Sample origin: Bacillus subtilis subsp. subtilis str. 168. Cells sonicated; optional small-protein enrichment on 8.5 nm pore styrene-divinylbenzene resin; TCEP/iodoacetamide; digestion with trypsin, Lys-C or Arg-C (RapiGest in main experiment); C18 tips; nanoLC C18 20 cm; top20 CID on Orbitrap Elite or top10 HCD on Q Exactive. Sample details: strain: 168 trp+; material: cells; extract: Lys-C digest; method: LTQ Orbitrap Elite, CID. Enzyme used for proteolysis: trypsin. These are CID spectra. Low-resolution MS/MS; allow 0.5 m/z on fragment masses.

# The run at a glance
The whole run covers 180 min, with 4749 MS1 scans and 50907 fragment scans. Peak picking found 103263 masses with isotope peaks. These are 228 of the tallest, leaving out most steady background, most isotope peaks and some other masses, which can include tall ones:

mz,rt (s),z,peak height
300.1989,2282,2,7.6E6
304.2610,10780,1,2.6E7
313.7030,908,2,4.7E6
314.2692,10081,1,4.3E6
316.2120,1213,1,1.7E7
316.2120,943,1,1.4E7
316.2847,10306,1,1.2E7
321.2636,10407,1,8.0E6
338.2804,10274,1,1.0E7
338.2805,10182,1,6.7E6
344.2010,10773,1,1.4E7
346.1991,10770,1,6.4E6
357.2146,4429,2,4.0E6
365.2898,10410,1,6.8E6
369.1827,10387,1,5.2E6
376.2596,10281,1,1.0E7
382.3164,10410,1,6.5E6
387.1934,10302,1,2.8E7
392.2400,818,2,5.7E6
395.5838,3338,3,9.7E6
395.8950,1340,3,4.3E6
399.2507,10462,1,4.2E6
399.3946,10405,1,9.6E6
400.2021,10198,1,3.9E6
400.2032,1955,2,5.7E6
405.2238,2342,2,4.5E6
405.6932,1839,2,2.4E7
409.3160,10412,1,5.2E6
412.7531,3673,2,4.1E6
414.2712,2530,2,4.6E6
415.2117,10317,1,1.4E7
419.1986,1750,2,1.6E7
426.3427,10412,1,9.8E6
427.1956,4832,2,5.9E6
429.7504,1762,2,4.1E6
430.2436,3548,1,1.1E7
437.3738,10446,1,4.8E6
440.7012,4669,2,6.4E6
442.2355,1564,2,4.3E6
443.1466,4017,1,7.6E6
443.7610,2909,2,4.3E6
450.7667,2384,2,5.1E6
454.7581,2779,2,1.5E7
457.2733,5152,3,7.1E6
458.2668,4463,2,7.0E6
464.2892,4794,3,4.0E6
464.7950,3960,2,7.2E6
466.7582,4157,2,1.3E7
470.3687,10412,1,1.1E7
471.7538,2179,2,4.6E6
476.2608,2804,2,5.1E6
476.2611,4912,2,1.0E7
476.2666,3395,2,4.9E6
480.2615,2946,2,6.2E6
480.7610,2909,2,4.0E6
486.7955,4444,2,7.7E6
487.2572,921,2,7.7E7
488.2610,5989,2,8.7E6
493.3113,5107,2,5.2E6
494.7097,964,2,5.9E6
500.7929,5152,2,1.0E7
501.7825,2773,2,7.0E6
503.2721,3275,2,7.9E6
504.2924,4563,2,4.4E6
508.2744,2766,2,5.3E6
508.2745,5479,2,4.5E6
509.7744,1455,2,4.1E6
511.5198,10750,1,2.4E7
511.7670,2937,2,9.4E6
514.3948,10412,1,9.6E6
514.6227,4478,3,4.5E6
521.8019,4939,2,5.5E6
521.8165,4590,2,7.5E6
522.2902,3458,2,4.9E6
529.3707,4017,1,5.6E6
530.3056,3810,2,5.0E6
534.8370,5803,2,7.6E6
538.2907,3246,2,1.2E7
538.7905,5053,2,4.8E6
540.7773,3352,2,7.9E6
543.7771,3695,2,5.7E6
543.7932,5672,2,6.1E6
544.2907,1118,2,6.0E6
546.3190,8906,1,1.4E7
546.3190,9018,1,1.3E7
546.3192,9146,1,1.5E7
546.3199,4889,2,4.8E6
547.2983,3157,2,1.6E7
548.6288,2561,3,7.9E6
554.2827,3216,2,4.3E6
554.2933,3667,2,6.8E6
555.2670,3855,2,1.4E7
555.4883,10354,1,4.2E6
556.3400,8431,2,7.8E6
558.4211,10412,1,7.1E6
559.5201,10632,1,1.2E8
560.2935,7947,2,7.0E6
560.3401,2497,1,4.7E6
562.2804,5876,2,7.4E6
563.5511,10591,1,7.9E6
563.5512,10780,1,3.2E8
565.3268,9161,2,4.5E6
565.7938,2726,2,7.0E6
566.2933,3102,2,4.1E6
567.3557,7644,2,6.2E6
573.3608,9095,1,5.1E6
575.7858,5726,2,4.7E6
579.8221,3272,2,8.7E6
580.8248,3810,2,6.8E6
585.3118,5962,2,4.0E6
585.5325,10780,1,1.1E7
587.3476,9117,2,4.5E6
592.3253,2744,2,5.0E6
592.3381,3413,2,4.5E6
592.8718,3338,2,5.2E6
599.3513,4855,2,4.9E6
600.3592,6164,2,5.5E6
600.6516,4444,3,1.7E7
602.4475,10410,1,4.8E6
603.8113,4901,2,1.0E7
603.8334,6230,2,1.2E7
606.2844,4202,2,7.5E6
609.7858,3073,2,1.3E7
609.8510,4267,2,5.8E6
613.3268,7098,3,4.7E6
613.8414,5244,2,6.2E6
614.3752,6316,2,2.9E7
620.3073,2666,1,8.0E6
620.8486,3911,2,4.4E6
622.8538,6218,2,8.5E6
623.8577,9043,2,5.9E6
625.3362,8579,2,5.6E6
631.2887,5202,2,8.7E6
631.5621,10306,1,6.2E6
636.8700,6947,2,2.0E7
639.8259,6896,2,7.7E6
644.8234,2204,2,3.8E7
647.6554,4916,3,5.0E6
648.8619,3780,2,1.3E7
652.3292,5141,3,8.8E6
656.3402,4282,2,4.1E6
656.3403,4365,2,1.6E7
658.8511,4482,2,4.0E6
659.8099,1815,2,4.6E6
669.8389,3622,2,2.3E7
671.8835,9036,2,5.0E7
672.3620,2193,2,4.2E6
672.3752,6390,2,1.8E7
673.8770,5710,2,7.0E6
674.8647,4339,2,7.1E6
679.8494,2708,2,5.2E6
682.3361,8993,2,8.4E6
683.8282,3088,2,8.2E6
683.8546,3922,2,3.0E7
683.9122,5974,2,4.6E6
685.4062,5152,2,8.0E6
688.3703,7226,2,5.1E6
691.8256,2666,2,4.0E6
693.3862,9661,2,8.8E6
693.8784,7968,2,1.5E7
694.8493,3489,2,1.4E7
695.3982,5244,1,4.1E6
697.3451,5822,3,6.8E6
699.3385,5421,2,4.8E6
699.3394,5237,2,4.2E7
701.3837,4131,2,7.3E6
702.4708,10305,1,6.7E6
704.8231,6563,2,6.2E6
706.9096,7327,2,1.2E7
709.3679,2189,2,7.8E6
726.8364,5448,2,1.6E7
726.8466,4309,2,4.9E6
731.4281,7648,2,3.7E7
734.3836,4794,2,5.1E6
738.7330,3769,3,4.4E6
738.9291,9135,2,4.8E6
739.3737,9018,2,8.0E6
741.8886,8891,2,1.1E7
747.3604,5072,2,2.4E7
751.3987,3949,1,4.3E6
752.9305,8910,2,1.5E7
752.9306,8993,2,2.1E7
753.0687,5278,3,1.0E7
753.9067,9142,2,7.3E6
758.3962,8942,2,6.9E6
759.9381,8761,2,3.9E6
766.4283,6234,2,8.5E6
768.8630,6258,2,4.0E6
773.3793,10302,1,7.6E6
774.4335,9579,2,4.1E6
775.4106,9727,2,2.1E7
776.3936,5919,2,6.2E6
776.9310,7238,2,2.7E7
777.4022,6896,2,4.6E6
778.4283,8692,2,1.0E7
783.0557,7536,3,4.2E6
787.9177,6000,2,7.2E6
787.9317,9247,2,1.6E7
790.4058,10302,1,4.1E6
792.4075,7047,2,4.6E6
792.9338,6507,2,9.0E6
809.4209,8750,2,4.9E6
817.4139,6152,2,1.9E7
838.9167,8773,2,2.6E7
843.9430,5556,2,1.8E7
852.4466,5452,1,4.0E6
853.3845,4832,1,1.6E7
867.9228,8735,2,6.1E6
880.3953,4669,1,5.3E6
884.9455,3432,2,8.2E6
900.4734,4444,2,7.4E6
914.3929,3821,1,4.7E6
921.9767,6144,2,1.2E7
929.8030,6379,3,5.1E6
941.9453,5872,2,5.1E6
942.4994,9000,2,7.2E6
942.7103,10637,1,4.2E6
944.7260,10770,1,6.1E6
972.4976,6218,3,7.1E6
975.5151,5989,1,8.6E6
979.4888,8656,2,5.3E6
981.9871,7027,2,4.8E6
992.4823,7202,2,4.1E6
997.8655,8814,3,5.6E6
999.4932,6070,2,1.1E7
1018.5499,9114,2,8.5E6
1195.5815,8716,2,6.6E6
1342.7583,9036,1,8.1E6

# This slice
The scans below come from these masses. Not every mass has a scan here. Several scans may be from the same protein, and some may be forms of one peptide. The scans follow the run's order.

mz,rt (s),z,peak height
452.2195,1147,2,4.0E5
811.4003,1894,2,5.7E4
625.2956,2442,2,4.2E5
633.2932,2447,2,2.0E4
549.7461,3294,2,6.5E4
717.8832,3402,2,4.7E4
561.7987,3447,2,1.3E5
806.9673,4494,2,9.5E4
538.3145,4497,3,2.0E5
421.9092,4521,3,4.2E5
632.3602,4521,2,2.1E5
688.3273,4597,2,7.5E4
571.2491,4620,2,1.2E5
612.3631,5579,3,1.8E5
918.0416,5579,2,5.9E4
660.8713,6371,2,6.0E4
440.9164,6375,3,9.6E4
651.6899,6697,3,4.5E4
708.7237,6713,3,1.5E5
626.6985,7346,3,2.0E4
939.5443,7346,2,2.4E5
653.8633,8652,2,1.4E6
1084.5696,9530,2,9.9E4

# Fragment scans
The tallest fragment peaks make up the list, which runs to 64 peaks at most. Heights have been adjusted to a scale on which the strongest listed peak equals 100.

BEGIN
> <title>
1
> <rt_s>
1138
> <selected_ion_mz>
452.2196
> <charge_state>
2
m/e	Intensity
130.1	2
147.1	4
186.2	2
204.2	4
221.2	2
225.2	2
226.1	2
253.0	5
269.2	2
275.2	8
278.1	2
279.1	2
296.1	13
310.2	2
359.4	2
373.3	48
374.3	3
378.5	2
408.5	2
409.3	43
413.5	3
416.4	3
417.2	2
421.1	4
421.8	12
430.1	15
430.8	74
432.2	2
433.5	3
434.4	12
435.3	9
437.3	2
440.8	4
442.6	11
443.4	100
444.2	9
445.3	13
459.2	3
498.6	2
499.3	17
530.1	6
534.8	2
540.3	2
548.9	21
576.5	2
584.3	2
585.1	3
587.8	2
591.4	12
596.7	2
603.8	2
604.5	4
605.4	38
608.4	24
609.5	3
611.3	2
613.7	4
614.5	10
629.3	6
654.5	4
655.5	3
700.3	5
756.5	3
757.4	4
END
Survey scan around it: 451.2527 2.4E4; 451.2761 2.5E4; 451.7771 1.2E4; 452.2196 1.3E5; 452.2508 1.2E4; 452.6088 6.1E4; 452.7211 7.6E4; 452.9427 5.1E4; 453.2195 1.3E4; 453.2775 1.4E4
Suggested sequence: [+43.0058]-DHYAVAGK
Assignment confidence: 0.80
Source protein: 2-hydroxymuconate tautomerase (ywhB, P70994), if the peptide is right
Fragment annotation: 130.1 is y_1-NH3; 147.1 is y_1; 204.2 is y_2; 275.2 is y_3; 296.1 is b_2; 373.3 is y_7^2; 443.4 is parent-H2O^2; 445.3 is y_5; 459.2 is b_3; 591.4 is y_6-NH3; 608.4 is y_6; 609.5 is y_6 iso1; 611.3 is b_5-H2O; 629.3 is b_5; 700.3 is b_6; 757.4 is b_7

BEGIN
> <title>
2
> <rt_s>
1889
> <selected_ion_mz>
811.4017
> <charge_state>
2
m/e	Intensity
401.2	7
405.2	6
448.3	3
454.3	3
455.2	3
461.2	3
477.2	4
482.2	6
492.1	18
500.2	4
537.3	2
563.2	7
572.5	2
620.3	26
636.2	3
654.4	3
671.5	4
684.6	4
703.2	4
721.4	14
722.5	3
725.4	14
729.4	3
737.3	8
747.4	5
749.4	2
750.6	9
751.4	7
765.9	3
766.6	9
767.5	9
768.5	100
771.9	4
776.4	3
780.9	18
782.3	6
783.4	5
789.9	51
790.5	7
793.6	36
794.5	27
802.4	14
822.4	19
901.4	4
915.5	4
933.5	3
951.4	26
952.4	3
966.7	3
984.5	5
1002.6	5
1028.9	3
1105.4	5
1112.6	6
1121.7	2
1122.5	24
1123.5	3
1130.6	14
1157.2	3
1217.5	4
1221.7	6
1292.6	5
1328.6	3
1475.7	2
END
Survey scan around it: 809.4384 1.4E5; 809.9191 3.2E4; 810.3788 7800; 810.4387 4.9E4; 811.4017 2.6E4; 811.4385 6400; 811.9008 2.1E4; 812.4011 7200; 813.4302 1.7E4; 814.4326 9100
Suggested sequence: VTEAVK[+43.0058]ETTGASEEK
Assignment confidence: 0.90
Source protein: 2-hydroxymuconate tautomerase (ywhB, P70994)
Fragment annotation: 401.2 is b_4; 405.2 is y_3; 482.2 is b_5-H2O; 492.1 is y_4; 500.2 is b_5; 563.2 is y_5; 620.3 is y_6; 654.4 is b_6-NH3; 671.5 is b_6; 721.4 is y_7; 722.5 is y_7 iso1; 802.4 is parent-H2O^2; 822.4 is y_8; 901.4 is b_8; 933.5 is y_9-H2O; 951.4 is y_9; 952.4 is y_9 iso1; 984.5 is b_9-H2O; 1002.6 is b_9; 1105.4 is y_10-NH3; 1112.6 is b_11-H2O; 1122.5 is y_10; 1123.5 is y_10 iso1; 1130.6 is b_11; 1217.5 is b_12; 1221.7 is y_11; 1292.6 is y_12; 1328.6 is b_13-H2O; 1475.7 is b_14

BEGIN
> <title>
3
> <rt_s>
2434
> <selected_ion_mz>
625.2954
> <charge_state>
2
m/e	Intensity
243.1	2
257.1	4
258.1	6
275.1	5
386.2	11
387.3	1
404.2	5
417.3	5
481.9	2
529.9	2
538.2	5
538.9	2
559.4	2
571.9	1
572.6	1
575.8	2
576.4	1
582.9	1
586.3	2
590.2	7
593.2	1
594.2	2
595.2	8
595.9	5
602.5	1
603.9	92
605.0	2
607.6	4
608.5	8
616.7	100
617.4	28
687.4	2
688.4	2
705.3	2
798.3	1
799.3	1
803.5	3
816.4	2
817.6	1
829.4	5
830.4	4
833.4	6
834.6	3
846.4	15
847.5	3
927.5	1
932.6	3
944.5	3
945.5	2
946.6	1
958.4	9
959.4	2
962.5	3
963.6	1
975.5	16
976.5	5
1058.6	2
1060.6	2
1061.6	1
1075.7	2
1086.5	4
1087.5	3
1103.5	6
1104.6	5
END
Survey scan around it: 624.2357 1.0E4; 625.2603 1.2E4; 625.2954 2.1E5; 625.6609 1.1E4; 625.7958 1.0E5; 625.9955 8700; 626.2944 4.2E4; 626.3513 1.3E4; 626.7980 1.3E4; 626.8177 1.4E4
Suggested sequence: [+43.0058]-MLEGRTDEQK
Assignment confidence: 0.90
Source protein: 2-hydroxymuconate tautomerase (ywhB, P70994)
Fragment annotation: 257.1 is y_2-H2O; 258.1 is y_2-NH3; 275.1 is y_2; 386.2 is y_3-H2O; 404.2 is y_3; 616.7 is parent-H2O^2; 816.4 is y_7-NH3; 817.6 is y_7-NH3 iso1; 829.4 is b_7-NH3; 833.4 is y_7; 834.6 is y_7 iso1; 846.4 is b_7; 847.5 is b_7 iso1; 944.5 is y_8-H2O; 958.4 is b_8-NH3; 959.4 is b_8-NH3 iso1; 962.5 is y_8; 963.6 is y_8 iso1; 975.5 is b_8; 976.5 is b_8 iso1; 1086.5 is b_9-NH3; 1087.5 is b_9-NH3 iso1; 1103.5 is b_9; 1104.6 is b_9 iso1

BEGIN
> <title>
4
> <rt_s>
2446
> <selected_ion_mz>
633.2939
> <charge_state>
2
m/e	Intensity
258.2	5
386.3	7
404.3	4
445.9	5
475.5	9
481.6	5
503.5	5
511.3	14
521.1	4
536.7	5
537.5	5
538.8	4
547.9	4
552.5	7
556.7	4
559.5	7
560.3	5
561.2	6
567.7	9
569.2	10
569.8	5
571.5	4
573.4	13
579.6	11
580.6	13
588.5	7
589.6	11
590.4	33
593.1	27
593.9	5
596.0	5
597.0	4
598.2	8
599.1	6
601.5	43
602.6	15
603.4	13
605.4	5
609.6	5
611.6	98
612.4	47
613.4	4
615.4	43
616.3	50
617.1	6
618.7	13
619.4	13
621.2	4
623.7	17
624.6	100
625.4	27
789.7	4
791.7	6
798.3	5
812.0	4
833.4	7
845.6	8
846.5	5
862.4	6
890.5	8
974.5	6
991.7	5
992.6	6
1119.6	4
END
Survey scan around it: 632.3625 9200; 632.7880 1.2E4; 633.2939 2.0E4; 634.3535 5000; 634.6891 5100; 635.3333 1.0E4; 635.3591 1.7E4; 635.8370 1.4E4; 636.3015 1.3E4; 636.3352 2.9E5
Suggested sequence: [+43.0058]-M[+15.9949]LEGRTDEQK
Assignment confidence: 0.25
Source protein: 2-hydroxymuconate tautomerase (ywhB, P70994), if the peptide is right
Fragment annotation: 258.2 is y_2-NH3; 404.3 is y_3; 624.6 is parent-H2O^2; 833.4 is y_7; 862.4 is b_7; 1119.6 is b_9

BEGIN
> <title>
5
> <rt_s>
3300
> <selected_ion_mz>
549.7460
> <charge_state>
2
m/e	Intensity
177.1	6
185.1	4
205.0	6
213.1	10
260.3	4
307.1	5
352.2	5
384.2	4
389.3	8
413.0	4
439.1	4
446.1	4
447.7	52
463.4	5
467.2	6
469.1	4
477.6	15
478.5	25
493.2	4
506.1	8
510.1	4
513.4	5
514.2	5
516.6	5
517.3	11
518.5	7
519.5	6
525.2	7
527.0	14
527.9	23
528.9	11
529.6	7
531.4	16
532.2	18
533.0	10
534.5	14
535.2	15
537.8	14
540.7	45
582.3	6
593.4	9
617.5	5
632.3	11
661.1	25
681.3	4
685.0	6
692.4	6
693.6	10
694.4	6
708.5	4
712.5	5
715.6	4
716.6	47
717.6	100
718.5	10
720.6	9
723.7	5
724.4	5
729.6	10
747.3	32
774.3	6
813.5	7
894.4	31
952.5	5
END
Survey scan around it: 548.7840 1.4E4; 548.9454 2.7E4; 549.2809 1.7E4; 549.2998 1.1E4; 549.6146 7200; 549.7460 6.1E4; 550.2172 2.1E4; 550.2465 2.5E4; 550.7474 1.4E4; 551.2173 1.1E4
Suggested sequence: GFFDDQNQK
Assignment confidence: 0.99
Source protein: Putative antitoxin YutD (yutD, O32127)
Fragment annotation: 177.1 is a_2; 205.0 is b_2; 352.2 is b_3; 389.3 is y_3; 447.7 is y_7^2; 467.2 is b_4; 517.3 is y_4; 540.7 is parent-H2O^2; 582.3 is b_5; 632.3 is y_5; 692.4 is b_6-H2O; 747.3 is y_6; 894.4 is y_7; 952.5 is b_8

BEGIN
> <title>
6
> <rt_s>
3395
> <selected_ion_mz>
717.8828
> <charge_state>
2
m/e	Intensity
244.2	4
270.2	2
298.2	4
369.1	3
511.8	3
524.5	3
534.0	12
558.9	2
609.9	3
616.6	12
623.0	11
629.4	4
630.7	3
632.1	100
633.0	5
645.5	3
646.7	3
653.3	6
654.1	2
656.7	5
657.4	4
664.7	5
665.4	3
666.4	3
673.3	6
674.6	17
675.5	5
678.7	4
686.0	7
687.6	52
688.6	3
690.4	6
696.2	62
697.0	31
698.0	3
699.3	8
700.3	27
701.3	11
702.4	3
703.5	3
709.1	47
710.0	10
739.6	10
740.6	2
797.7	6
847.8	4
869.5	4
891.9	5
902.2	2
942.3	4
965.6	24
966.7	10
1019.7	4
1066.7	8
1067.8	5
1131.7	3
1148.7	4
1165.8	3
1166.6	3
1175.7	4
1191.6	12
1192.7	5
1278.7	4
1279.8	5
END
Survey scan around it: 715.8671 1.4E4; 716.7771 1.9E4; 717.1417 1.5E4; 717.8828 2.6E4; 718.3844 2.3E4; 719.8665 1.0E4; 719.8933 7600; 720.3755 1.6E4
Suggested sequence: [+43.0058]-EPVTPEPRIEPK
Assignment confidence: 0.80
Source protein: Flagellar motor switch phosphatase FliY (fliY, P24073), if the peptide is right
Fragment annotation: 244.2 is y_2; 270.2 is b_2; 534.0 is y_9^2; 623.0 is y_11-H2O^2; 632.1 is y_11^2; 696.2 is b_6; 709.1 is parent-H2O^2; 739.6 is y_6; 740.6 is y_6 iso1; 965.6 is y_8; 966.7 is y_8 iso1; 1066.7 is y_9; 1067.8 is y_9 iso1; 1148.7 is y_10-NH3; 1165.8 is y_10; 1191.6 is b_10; 1192.7 is b_10 iso1

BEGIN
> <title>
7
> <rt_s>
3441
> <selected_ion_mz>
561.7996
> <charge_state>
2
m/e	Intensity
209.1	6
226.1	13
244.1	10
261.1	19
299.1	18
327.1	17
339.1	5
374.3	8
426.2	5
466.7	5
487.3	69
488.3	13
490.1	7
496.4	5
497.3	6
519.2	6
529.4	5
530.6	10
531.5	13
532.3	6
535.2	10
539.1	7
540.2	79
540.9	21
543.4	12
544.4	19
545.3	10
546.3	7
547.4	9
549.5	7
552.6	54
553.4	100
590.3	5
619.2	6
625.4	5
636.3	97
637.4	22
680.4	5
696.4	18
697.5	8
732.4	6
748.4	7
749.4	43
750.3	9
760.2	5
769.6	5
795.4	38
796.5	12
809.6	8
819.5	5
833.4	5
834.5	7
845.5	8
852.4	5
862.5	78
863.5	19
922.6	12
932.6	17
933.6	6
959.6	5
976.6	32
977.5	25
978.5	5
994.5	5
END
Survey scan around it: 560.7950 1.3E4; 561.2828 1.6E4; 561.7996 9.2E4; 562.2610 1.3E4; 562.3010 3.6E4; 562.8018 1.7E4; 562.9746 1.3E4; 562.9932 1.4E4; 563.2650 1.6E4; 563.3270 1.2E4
Suggested sequence: [+43.0058]-ARYSDILNK
Assignment confidence: 0.70
Source protein: Putative antitoxin YutD (yutD, O32127), if the peptide is right
Fragment annotation: 244.1 is y_2-NH3 or y_4^2; 261.1 is y_2; 374.3 is y_3; 487.3 is y_4; 488.3 is y_4 iso1; 552.6 is parent-H2O^2; 619.2 is b_5-NH3; 636.3 is b_5; 637.4 is b_5 iso1; 732.4 is b_6-NH3; 749.4 is b_6; 750.3 is b_6 iso1; 845.5 is b_7-NH3; 852.4 is y_7; 862.5 is b_7; 863.5 is b_7 iso1; 959.6 is b_8-NH3; 976.6 is b_8; 977.5 is b_8 iso1

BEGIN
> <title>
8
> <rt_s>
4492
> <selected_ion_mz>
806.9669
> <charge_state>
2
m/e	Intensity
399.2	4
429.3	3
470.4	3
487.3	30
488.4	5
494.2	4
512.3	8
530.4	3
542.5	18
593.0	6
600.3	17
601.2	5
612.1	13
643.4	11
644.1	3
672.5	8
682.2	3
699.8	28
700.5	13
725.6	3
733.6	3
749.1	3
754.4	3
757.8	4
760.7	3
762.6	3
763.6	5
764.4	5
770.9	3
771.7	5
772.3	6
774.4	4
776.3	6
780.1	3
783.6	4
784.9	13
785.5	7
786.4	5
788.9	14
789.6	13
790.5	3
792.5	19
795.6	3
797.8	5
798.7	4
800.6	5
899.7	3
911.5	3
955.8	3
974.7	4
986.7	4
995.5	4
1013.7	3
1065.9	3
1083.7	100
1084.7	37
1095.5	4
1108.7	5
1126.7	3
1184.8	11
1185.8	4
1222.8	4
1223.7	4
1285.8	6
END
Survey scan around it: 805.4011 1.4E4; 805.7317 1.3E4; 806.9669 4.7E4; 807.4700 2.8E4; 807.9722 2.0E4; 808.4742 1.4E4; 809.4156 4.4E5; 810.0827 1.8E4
Suggested sequence: VDITTPSVTVIPRSK
Assignment confidence: 0.99
Source protein: Flagellar motor switch phosphatase FliY (fliY, P24073)
Fragment annotation: 429.3 is b_4; 470.4 is y_4-NH3; 487.3 is y_4; 488.4 is y_4 iso1; 512.3 is b_5-H2O; 530.4 is b_5; 542.5 is y_10^2; 600.3 is y_5; 601.2 is y_5 iso1; 643.4 is y_12^2; 699.8 is y_13^2 or y_6; 783.6 is y_7-NH3; 795.6 is b_8-H2O; 800.6 is y_7; 899.7 is y_8; 986.7 is y_9; 995.5 is b_10-H2O; 1013.7 is b_10; 1083.7 is y_10; 1084.7 is y_10 iso1; 1108.7 is b_11-H2O; 1126.7 is b_11; 1184.8 is y_11; 1185.8 is y_11 iso1; 1285.8 is y_12

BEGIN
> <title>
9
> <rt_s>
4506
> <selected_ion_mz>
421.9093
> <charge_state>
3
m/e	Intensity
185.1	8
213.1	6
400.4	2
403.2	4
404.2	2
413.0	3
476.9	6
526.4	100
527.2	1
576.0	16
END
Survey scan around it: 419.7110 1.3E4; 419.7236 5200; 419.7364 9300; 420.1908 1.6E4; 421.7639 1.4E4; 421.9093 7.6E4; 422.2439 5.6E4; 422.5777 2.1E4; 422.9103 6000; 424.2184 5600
Suggested sequence: IVVFIEEMRK
Assignment confidence: 0.90
Source protein: 2-hydroxymuconate tautomerase (ywhB, P70994)
Fragment annotation: 185.1 is a_2; 213.1 is b_2; 403.2 is y_6^2; 476.9 is y_7^2; 526.4 is y_8^2; 576.0 is y_9^2

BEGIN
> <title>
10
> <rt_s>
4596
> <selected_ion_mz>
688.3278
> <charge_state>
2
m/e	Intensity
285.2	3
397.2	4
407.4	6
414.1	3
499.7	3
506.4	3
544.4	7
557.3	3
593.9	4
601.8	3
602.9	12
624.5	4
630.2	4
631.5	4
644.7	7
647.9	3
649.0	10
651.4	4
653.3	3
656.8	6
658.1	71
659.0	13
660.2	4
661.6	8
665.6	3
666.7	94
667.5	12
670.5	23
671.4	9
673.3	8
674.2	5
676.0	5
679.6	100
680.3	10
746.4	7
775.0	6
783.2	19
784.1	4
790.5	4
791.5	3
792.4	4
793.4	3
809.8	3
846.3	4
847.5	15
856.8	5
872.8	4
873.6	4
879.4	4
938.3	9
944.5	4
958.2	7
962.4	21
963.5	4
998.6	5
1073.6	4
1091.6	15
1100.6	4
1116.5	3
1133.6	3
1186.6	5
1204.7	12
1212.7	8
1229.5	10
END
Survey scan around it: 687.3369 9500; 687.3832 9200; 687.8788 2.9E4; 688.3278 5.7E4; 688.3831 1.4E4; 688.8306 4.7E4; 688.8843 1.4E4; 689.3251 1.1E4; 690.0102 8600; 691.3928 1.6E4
Suggested sequence: [+43.0058]-QLEDTSDHFLK
Assignment confidence: 0.85
Source protein: Deoxyguanosine kinase (dgk, P37530)
Fragment annotation: 285.2 is b_2; 397.2 is b_3-NH3; 407.4 is y_3; 414.1 is b_3; 544.4 is y_4; 602.9 is y_10^2; 679.6 is parent-H2O^2; 680.3 is parent-NH3^2; 746.4 is y_6; 847.5 is y_7; 944.5 is y_8-H2O; 962.4 is y_8; 963.5 is y_8 iso1; 1091.6 is y_9; 1116.5 is b_9; 1186.6 is y_10-H2O; 1204.7 is y_10; 1229.5 is b_10

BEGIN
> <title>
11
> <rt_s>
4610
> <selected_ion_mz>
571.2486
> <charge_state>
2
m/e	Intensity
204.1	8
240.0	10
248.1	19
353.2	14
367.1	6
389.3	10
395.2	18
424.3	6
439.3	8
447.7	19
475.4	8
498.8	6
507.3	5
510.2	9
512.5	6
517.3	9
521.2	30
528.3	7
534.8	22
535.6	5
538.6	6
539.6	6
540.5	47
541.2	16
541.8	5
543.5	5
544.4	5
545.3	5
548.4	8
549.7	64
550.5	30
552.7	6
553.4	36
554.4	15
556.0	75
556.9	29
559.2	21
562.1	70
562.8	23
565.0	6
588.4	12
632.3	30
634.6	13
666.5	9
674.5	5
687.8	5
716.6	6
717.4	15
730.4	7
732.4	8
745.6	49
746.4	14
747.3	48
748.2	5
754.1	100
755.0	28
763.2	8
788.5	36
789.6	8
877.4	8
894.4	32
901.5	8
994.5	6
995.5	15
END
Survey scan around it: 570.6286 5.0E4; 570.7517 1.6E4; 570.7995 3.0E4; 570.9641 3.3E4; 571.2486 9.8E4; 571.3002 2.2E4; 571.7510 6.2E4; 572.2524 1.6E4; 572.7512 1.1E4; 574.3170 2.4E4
Compared with scan 5, this peptide measures about 43.01 Da heavier. Shared peaks include scan 5's y_3, y_4, y_5, y_6, y_7 and y_7^2. Moved by the same mass: scan 5's b_2 to 248.1, b_3 to 395.2, b_4 to 510.2.
Suggested sequence: [+43.0058]-GFFDDQNQK
Assignment confidence: 0.80
Source protein: Putative antitoxin YutD (yutD, O32127), if the peptide is right
Fragment annotation: 248.1 is b_2; 367.1 is a_3; 389.3 is y_3; 395.2 is b_3; 447.7 is y_7^2; 510.2 is b_4; 517.3 is y_4; 521.2 is y_8^2; 562.1 is parent-H2O^2; 632.3 is y_5; 747.3 is y_6; 748.2 is y_6 iso1; 877.4 is y_7-NH3; 894.4 is y_7

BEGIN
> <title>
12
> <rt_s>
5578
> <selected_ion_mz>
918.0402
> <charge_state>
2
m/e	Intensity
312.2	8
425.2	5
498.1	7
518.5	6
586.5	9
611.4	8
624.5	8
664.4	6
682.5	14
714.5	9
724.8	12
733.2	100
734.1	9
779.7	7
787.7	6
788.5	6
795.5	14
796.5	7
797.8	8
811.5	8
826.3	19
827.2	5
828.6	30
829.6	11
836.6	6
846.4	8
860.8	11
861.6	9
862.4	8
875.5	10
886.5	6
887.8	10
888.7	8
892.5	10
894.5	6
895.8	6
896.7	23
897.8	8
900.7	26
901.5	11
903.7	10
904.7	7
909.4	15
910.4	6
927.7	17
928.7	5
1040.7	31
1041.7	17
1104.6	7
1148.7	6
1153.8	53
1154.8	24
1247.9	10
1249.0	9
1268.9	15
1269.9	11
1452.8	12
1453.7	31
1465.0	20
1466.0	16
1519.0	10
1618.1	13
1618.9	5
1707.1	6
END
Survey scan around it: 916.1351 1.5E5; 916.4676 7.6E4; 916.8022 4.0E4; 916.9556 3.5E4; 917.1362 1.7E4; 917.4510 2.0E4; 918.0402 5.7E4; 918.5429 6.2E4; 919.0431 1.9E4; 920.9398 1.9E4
Suggested sequence: LAGEPVDILVNQRIVAK
Assignment confidence: 0.99
Source protein: Flagellar motor switch phosphatase FliY (fliY, P24073)
Fragment annotation: 586.5 is y_5; 664.4 is b_7-H2O; 682.5 is b_7; 714.5 is y_6; 733.2 is y_13^2; 788.5 is y_14-H2O^2; 795.5 is b_8; 796.5 is b_8 iso1; 797.8 is y_14^2; 811.5 is y_7-NH3; 826.3 is y_15^2; 828.6 is y_7; 829.6 is y_7 iso1; 909.4 is parent-H2O^2; 927.7 is y_8; 928.7 is y_8 iso1; 1040.7 is y_9; 1041.7 is y_9 iso1; 1104.6 is b_11-NH3; 1153.8 is y_10; 1154.8 is y_10 iso1; 1268.9 is y_11; 1269.9 is y_11 iso1; 1465.0 is y_13; 1466.0 is y_13 iso1; 1519.0 is b_14; 1618.1 is b_15; 1618.9 is b_15 iso1

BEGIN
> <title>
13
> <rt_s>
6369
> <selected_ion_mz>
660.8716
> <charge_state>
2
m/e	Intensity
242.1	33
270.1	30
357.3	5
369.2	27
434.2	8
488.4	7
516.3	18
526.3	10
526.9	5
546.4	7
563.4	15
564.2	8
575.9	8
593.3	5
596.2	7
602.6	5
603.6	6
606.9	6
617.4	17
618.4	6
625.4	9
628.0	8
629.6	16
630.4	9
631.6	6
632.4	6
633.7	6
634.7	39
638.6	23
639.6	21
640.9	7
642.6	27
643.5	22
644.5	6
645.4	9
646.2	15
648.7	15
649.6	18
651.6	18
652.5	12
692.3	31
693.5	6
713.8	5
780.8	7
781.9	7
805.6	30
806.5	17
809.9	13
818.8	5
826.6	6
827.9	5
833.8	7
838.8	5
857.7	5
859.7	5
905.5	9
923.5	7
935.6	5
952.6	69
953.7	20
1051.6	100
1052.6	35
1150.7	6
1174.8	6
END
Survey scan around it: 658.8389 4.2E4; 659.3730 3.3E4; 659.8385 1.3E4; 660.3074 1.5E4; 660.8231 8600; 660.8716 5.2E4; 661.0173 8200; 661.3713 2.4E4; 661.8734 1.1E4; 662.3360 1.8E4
Against scan 9, the neutral mass is about 57.02 Da heavier. Recurring here: scan 9's y_8^2 and y_9^2. Shifted by that mass: that scan's b_2 to 270.1.
Suggested sequence: [+57.0215]-IVVFIEEMRK
Assignment confidence: 0.90
Source protein: 2-hydroxymuconate tautomerase (ywhB, P70994)
Fragment annotation: 242.1 is a_2; 270.1 is b_2; 369.2 is b_3; 434.2 is y_3; 488.4 is a_4; 516.3 is b_4; 526.3 is y_8^2; 546.4 is y_4-NH3; 563.4 is y_4; 575.9 is y_9^2; 629.6 is b_5; 630.4 is b_5 iso1; 692.3 is y_5; 805.6 is y_6; 806.5 is y_6 iso1; 935.6 is y_7-NH3; 952.6 is y_7; 953.7 is y_7 iso1; 1051.6 is y_8; 1052.6 is y_8 iso1; 1150.7 is y_9; 1174.8 is b_9

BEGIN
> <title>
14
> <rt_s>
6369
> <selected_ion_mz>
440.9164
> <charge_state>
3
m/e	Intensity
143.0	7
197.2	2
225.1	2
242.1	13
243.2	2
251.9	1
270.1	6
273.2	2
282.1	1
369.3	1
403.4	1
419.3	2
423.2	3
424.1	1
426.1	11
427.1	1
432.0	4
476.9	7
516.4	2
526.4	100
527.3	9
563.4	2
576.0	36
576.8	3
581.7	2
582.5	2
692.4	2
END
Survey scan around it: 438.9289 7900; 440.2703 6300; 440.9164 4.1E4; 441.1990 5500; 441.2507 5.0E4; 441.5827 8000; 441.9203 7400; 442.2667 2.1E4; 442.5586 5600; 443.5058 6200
Same neutral mass as scan 13, at another charge and at about the same time. Recurring here: scan 13's b_2, y_5, y_8^2 and y_9^2.
Suggested sequence: [+57.0215]-IVVFIEEMRK
Assignment confidence: 0.85
Source protein: 2-hydroxymuconate tautomerase (ywhB, P70994)
Fragment annotation: 242.1 is a_2; 270.1 is b_2; 476.9 is y_7^2; 526.4 is y_8^2; 576.0 is y_9^2; 692.4 is y_5

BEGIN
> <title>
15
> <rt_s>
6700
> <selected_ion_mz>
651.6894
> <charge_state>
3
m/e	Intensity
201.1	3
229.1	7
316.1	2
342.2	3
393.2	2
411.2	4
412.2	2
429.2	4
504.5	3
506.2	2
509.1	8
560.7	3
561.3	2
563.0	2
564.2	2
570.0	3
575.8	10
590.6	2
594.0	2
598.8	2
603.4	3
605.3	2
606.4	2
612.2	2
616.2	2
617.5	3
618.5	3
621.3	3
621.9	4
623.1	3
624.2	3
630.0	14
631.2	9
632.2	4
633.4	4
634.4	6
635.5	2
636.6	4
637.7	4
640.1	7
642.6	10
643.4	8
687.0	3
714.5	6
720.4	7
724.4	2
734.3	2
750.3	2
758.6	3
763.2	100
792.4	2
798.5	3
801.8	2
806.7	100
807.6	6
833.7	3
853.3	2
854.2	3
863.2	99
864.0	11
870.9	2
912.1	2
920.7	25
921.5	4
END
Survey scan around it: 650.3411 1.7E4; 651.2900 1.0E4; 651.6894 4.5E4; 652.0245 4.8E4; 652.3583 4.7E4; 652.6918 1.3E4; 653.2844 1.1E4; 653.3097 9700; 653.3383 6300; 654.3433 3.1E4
Suggested sequence: IDISPPRVELLDVTEEK
Assignment confidence: 0.99
Source protein: Flagellar motor switch phosphatase FliY (fliY, P24073)
Fragment annotation: 201.1 is a_2; 229.1 is b_2; 342.2 is b_3; 411.2 is b_4-H2O; 429.2 is b_4; 504.5 is b_9^2; 506.2 is y_4; 575.8 is y_15^3; 617.5 is b_11^2; 714.5 is y_12^2; 720.4 is y_6; 763.2 is y_13^2; 806.7 is y_14^2; 863.2 is y_15^2; 920.7 is y_16^2

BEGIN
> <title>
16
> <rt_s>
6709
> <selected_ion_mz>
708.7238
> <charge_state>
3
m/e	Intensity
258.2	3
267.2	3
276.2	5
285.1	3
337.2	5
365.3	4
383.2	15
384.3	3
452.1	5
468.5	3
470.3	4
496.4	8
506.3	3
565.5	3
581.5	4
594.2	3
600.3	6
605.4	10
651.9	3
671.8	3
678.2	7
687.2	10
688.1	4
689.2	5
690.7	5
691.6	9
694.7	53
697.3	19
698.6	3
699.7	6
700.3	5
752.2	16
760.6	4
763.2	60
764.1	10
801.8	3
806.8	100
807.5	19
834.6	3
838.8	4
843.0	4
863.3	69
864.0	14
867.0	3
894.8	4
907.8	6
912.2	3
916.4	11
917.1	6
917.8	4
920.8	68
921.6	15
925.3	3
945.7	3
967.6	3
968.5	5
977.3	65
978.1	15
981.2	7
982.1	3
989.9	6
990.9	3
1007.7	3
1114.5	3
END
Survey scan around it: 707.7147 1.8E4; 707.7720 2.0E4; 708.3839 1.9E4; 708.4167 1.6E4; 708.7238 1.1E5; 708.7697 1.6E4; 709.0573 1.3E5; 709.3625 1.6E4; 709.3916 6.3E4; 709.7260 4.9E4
Compared with scan 15, this peptide measures about 171.10 Da heavier. The peaks in common include that scan's y_4, y_13^2, y_14^2, y_15^2 and y_16^2. Shifted by that mass: that scan's b_4 to 600.3 (b_5 here).
Suggested sequence: [+43.0058]-KIDISPPRVELLDVTEEK
Assignment confidence: 0.75
Close rivals: K[+43.0058]IDISPPRVELLDVTEEK 0.15
Too few site-determining ions to place the modification firmly.
Source protein: Flagellar motor switch phosphatase FliY (fliY, P24073)
Fragment annotation (first sequence): 258.2 is y_2-H2O; 267.2 is b_2-H2O; 276.2 is y_2; 285.1 is b_2; 383.2 is b_3-NH3; 384.3 is b_3-NH3 iso1; 496.4 is b_4-NH3; 506.3 is y_4; 600.3 is b_5; 605.4 is y_5; 697.3 is b_6; 752.2 is b_13-NH3^2; 760.6 is b_13^2; 763.2 is y_13^2; 806.8 is y_14^2; 863.3 is y_15^2; 916.4 is b_16-H2O^2 or b_16-NH3^2; 920.8 is y_16^2; 977.3 is y_17^2

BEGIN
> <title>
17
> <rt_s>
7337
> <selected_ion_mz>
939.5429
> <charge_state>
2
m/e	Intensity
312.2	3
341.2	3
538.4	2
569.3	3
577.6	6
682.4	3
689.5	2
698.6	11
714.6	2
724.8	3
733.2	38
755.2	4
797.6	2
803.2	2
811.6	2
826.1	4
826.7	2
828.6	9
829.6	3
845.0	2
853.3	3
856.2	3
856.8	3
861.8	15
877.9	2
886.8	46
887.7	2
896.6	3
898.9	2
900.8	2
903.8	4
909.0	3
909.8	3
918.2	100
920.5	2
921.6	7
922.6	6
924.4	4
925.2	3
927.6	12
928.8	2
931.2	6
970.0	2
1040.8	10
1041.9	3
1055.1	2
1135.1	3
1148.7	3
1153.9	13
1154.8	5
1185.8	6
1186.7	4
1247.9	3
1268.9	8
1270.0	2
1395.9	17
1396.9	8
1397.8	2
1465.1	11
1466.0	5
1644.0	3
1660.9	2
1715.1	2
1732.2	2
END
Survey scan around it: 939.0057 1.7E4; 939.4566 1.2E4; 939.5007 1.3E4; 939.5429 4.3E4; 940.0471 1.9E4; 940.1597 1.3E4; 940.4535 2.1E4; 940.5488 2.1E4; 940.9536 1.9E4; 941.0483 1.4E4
Compared with scan 12, this peptide measures about 43.01 Da heavier. Shared peaks include scan 12's y_8, y_9, y_10, y_11, y_13, y_13^2, y_14^2 and y_15^2. Moved by the same mass: that scan's b_15 to 1660.9.
Suggested sequence: [+43.0058]-LAGEPVDILVNQRIVAK
Assignment confidence: 0.90
Source protein: Flagellar motor switch phosphatase FliY (fliY, P24073)
Fragment annotation: 577.6 is y_10^2; 714.6 is y_6; 733.2 is y_13^2; 797.6 is y_14^2; 811.6 is y_7-NH3; 826.1 is y_15^2; 828.6 is y_7; 829.6 is y_7 iso1; 861.8 is y_16^2; 927.6 is y_8; 928.8 is y_8 iso1; 1040.8 is y_9; 1041.9 is y_9 iso1; 1153.9 is y_10; 1154.8 is y_10 iso1; 1268.9 is y_11; 1270.0 is y_11 iso1; 1465.1 is y_13; 1466.0 is y_13 iso1; 1644.0 is b_15-NH3; 1660.9 is b_15; 1715.1 is b_16-NH3; 1732.2 is b_16

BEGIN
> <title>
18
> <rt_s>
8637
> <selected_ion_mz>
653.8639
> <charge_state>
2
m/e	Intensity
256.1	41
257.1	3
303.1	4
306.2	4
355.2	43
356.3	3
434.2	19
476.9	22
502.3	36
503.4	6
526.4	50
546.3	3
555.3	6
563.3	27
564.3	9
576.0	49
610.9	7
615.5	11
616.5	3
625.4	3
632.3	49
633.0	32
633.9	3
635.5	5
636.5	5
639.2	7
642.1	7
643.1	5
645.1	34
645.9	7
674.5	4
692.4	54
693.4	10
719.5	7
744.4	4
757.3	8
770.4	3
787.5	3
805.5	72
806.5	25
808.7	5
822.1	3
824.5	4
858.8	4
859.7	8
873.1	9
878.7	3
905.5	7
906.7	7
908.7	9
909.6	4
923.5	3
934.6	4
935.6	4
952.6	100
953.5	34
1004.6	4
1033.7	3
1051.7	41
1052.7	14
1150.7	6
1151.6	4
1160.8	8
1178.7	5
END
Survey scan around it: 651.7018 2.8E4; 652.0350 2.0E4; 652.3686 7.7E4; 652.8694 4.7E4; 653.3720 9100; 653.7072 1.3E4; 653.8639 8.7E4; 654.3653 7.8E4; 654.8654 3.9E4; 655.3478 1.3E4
Relative to scan 14, the neutral mass is about 14.01 Da lighter. Recurring here: scan 14's y_5, y_7^2, y_8^2 and y_9^2. Shifted by that mass: scan 14's b_2 to 256.1.
Suggested sequence: [+43.0058]-IVVFIEEMRK
Assignment confidence: 0.90
Source protein: 2-hydroxymuconate tautomerase (ywhB, P70994)
Fragment annotation: 256.1 is b_2; 303.1 is y_2; 355.2 is b_3; 356.3 is b_3 iso1; 434.2 is y_3; 476.9 is y_7^2; 502.3 is b_4; 503.4 is b_4 iso1; 526.4 is y_8^2; 546.3 is y_4-NH3; 563.3 is y_4; 564.3 is y_4 iso1; 576.0 is y_9^2; 615.5 is b_5; 616.5 is b_5 iso1; 645.1 is parent-H2O^2; 674.5 is y_5-H2O; 692.4 is y_5; 693.4 is y_5 iso1; 744.4 is b_6; 787.5 is y_6-H2O; 805.5 is y_6; 806.5 is y_6 iso1; 934.6 is y_7-H2O; 952.6 is y_7; 953.5 is y_7 iso1; 1004.6 is b_8; 1033.7 is y_8-H2O; 1051.7 is y_8; 1052.7 is y_8 iso1; 1150.7 is y_9; 1151.6 is y_9 iso1; 1160.8 is b_9

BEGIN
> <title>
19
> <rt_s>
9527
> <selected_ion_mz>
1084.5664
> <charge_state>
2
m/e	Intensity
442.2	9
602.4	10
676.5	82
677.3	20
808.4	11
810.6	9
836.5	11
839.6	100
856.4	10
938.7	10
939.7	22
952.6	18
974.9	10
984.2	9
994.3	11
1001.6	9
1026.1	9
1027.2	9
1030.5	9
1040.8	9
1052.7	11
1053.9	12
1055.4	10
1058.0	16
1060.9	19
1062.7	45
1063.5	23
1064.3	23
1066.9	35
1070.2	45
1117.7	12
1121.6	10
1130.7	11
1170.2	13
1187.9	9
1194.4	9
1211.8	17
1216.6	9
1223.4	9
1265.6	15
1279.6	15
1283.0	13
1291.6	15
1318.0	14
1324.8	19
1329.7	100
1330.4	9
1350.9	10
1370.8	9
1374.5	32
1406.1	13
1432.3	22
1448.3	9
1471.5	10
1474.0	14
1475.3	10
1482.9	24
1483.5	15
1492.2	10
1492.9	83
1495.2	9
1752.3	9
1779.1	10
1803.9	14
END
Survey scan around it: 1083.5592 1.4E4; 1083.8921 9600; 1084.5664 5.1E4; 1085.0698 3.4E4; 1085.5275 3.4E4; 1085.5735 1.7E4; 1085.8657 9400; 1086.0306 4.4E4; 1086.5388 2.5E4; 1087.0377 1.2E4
Suggested sequence: [+43.0058]-VGELIDSSIMQLYPLTFAK
Assignment confidence: 0.40
Source protein: Flagellar motor switch phosphatase FliY (fliY, P24073), if the peptide is right
Fragment annotation: 676.5 is y_6; 839.6 is y_7; 952.6 is y_8; 1062.7 is y_9-H2O; 1063.5 is y_9-H2O iso1; 1211.8 is y_10; 1216.6 is b_11; 1324.8 is y_11; 1329.7 is b_12; 1492.9 is b_13; 1803.9 is b_16

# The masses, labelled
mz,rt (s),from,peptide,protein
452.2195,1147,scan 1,[+43.0058]-DHYAVAGK (uncertain),"ywhB, if the peptide is right"
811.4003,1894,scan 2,VTEAVK[+43.0058]ETTGASEEK,ywhB
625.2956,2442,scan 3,[+43.0058]-MLEGRTDEQK,ywhB
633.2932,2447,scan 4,[+43.0058]-M[+15.9949]LEGRTDEQK (only a guess),"ywhB, if the peptide is right"
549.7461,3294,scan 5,GFFDDQNQK,yutD
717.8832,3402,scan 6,[+43.0058]-EPVTPEPRIEPK (uncertain),"fliY, if the peptide is right"
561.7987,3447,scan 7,[+43.0058]-ARYSDILNK (uncertain),"yutD, if the peptide is right"
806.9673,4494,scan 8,VDITTPSVTVIPRSK,fliY
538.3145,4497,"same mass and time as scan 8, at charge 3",VDITTPSVTVIPRSK,fliY
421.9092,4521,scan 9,IVVFIEEMRK,ywhB
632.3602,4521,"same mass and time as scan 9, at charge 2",IVVFIEEMRK,ywhB
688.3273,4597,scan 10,[+43.0058]-QLEDTSDHFLK,dgk
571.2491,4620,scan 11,[+43.0058]-GFFDDQNQK (uncertain),"yutD, if the peptide is right"
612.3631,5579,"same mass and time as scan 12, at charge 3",LAGEPVDILVNQRIVAK,fliY
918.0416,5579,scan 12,LAGEPVDILVNQRIVAK,fliY
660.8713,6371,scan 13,[+57.0215]-IVVFIEEMRK,ywhB
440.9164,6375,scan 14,[+57.0215]-IVVFIEEMRK,ywhB
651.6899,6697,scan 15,IDISPPRVELLDVTEEK,fliY
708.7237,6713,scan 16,[+43.0058]-KIDISPPRVELLDVTEEK (site uncertain),fliY
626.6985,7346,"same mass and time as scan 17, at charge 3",[+43.0058]-LAGEPVDILVNQRIVAK,fliY
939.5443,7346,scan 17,[+43.0058]-LAGEPVDILVNQRIVAK,fliY
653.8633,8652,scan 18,[+43.0058]-IVVFIEEMRK,ywhB
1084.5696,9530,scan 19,[+43.0058]-VGELIDSSIMQLYPLTFAK (only a guess),"fliY, if the peptide is right"

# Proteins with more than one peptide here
- Scans 2, 3, 9, 13, 14 and 18: 3 peptides of 2-hydroxymuconate tautomerase (ywhB, P70994). These scans cover residues 8-17 and 24-48 of its 62 residues. Scans 1 and 4 may belong here too.
- Scans 8, 12, 15, 16 and 17: 4 peptides of Flagellar motor switch phosphatase FliY (fliY, P24073). These scans cover residues 64-78, 160-177 and 334-350 of its 378 residues. Scans 6 and 19 may belong here too.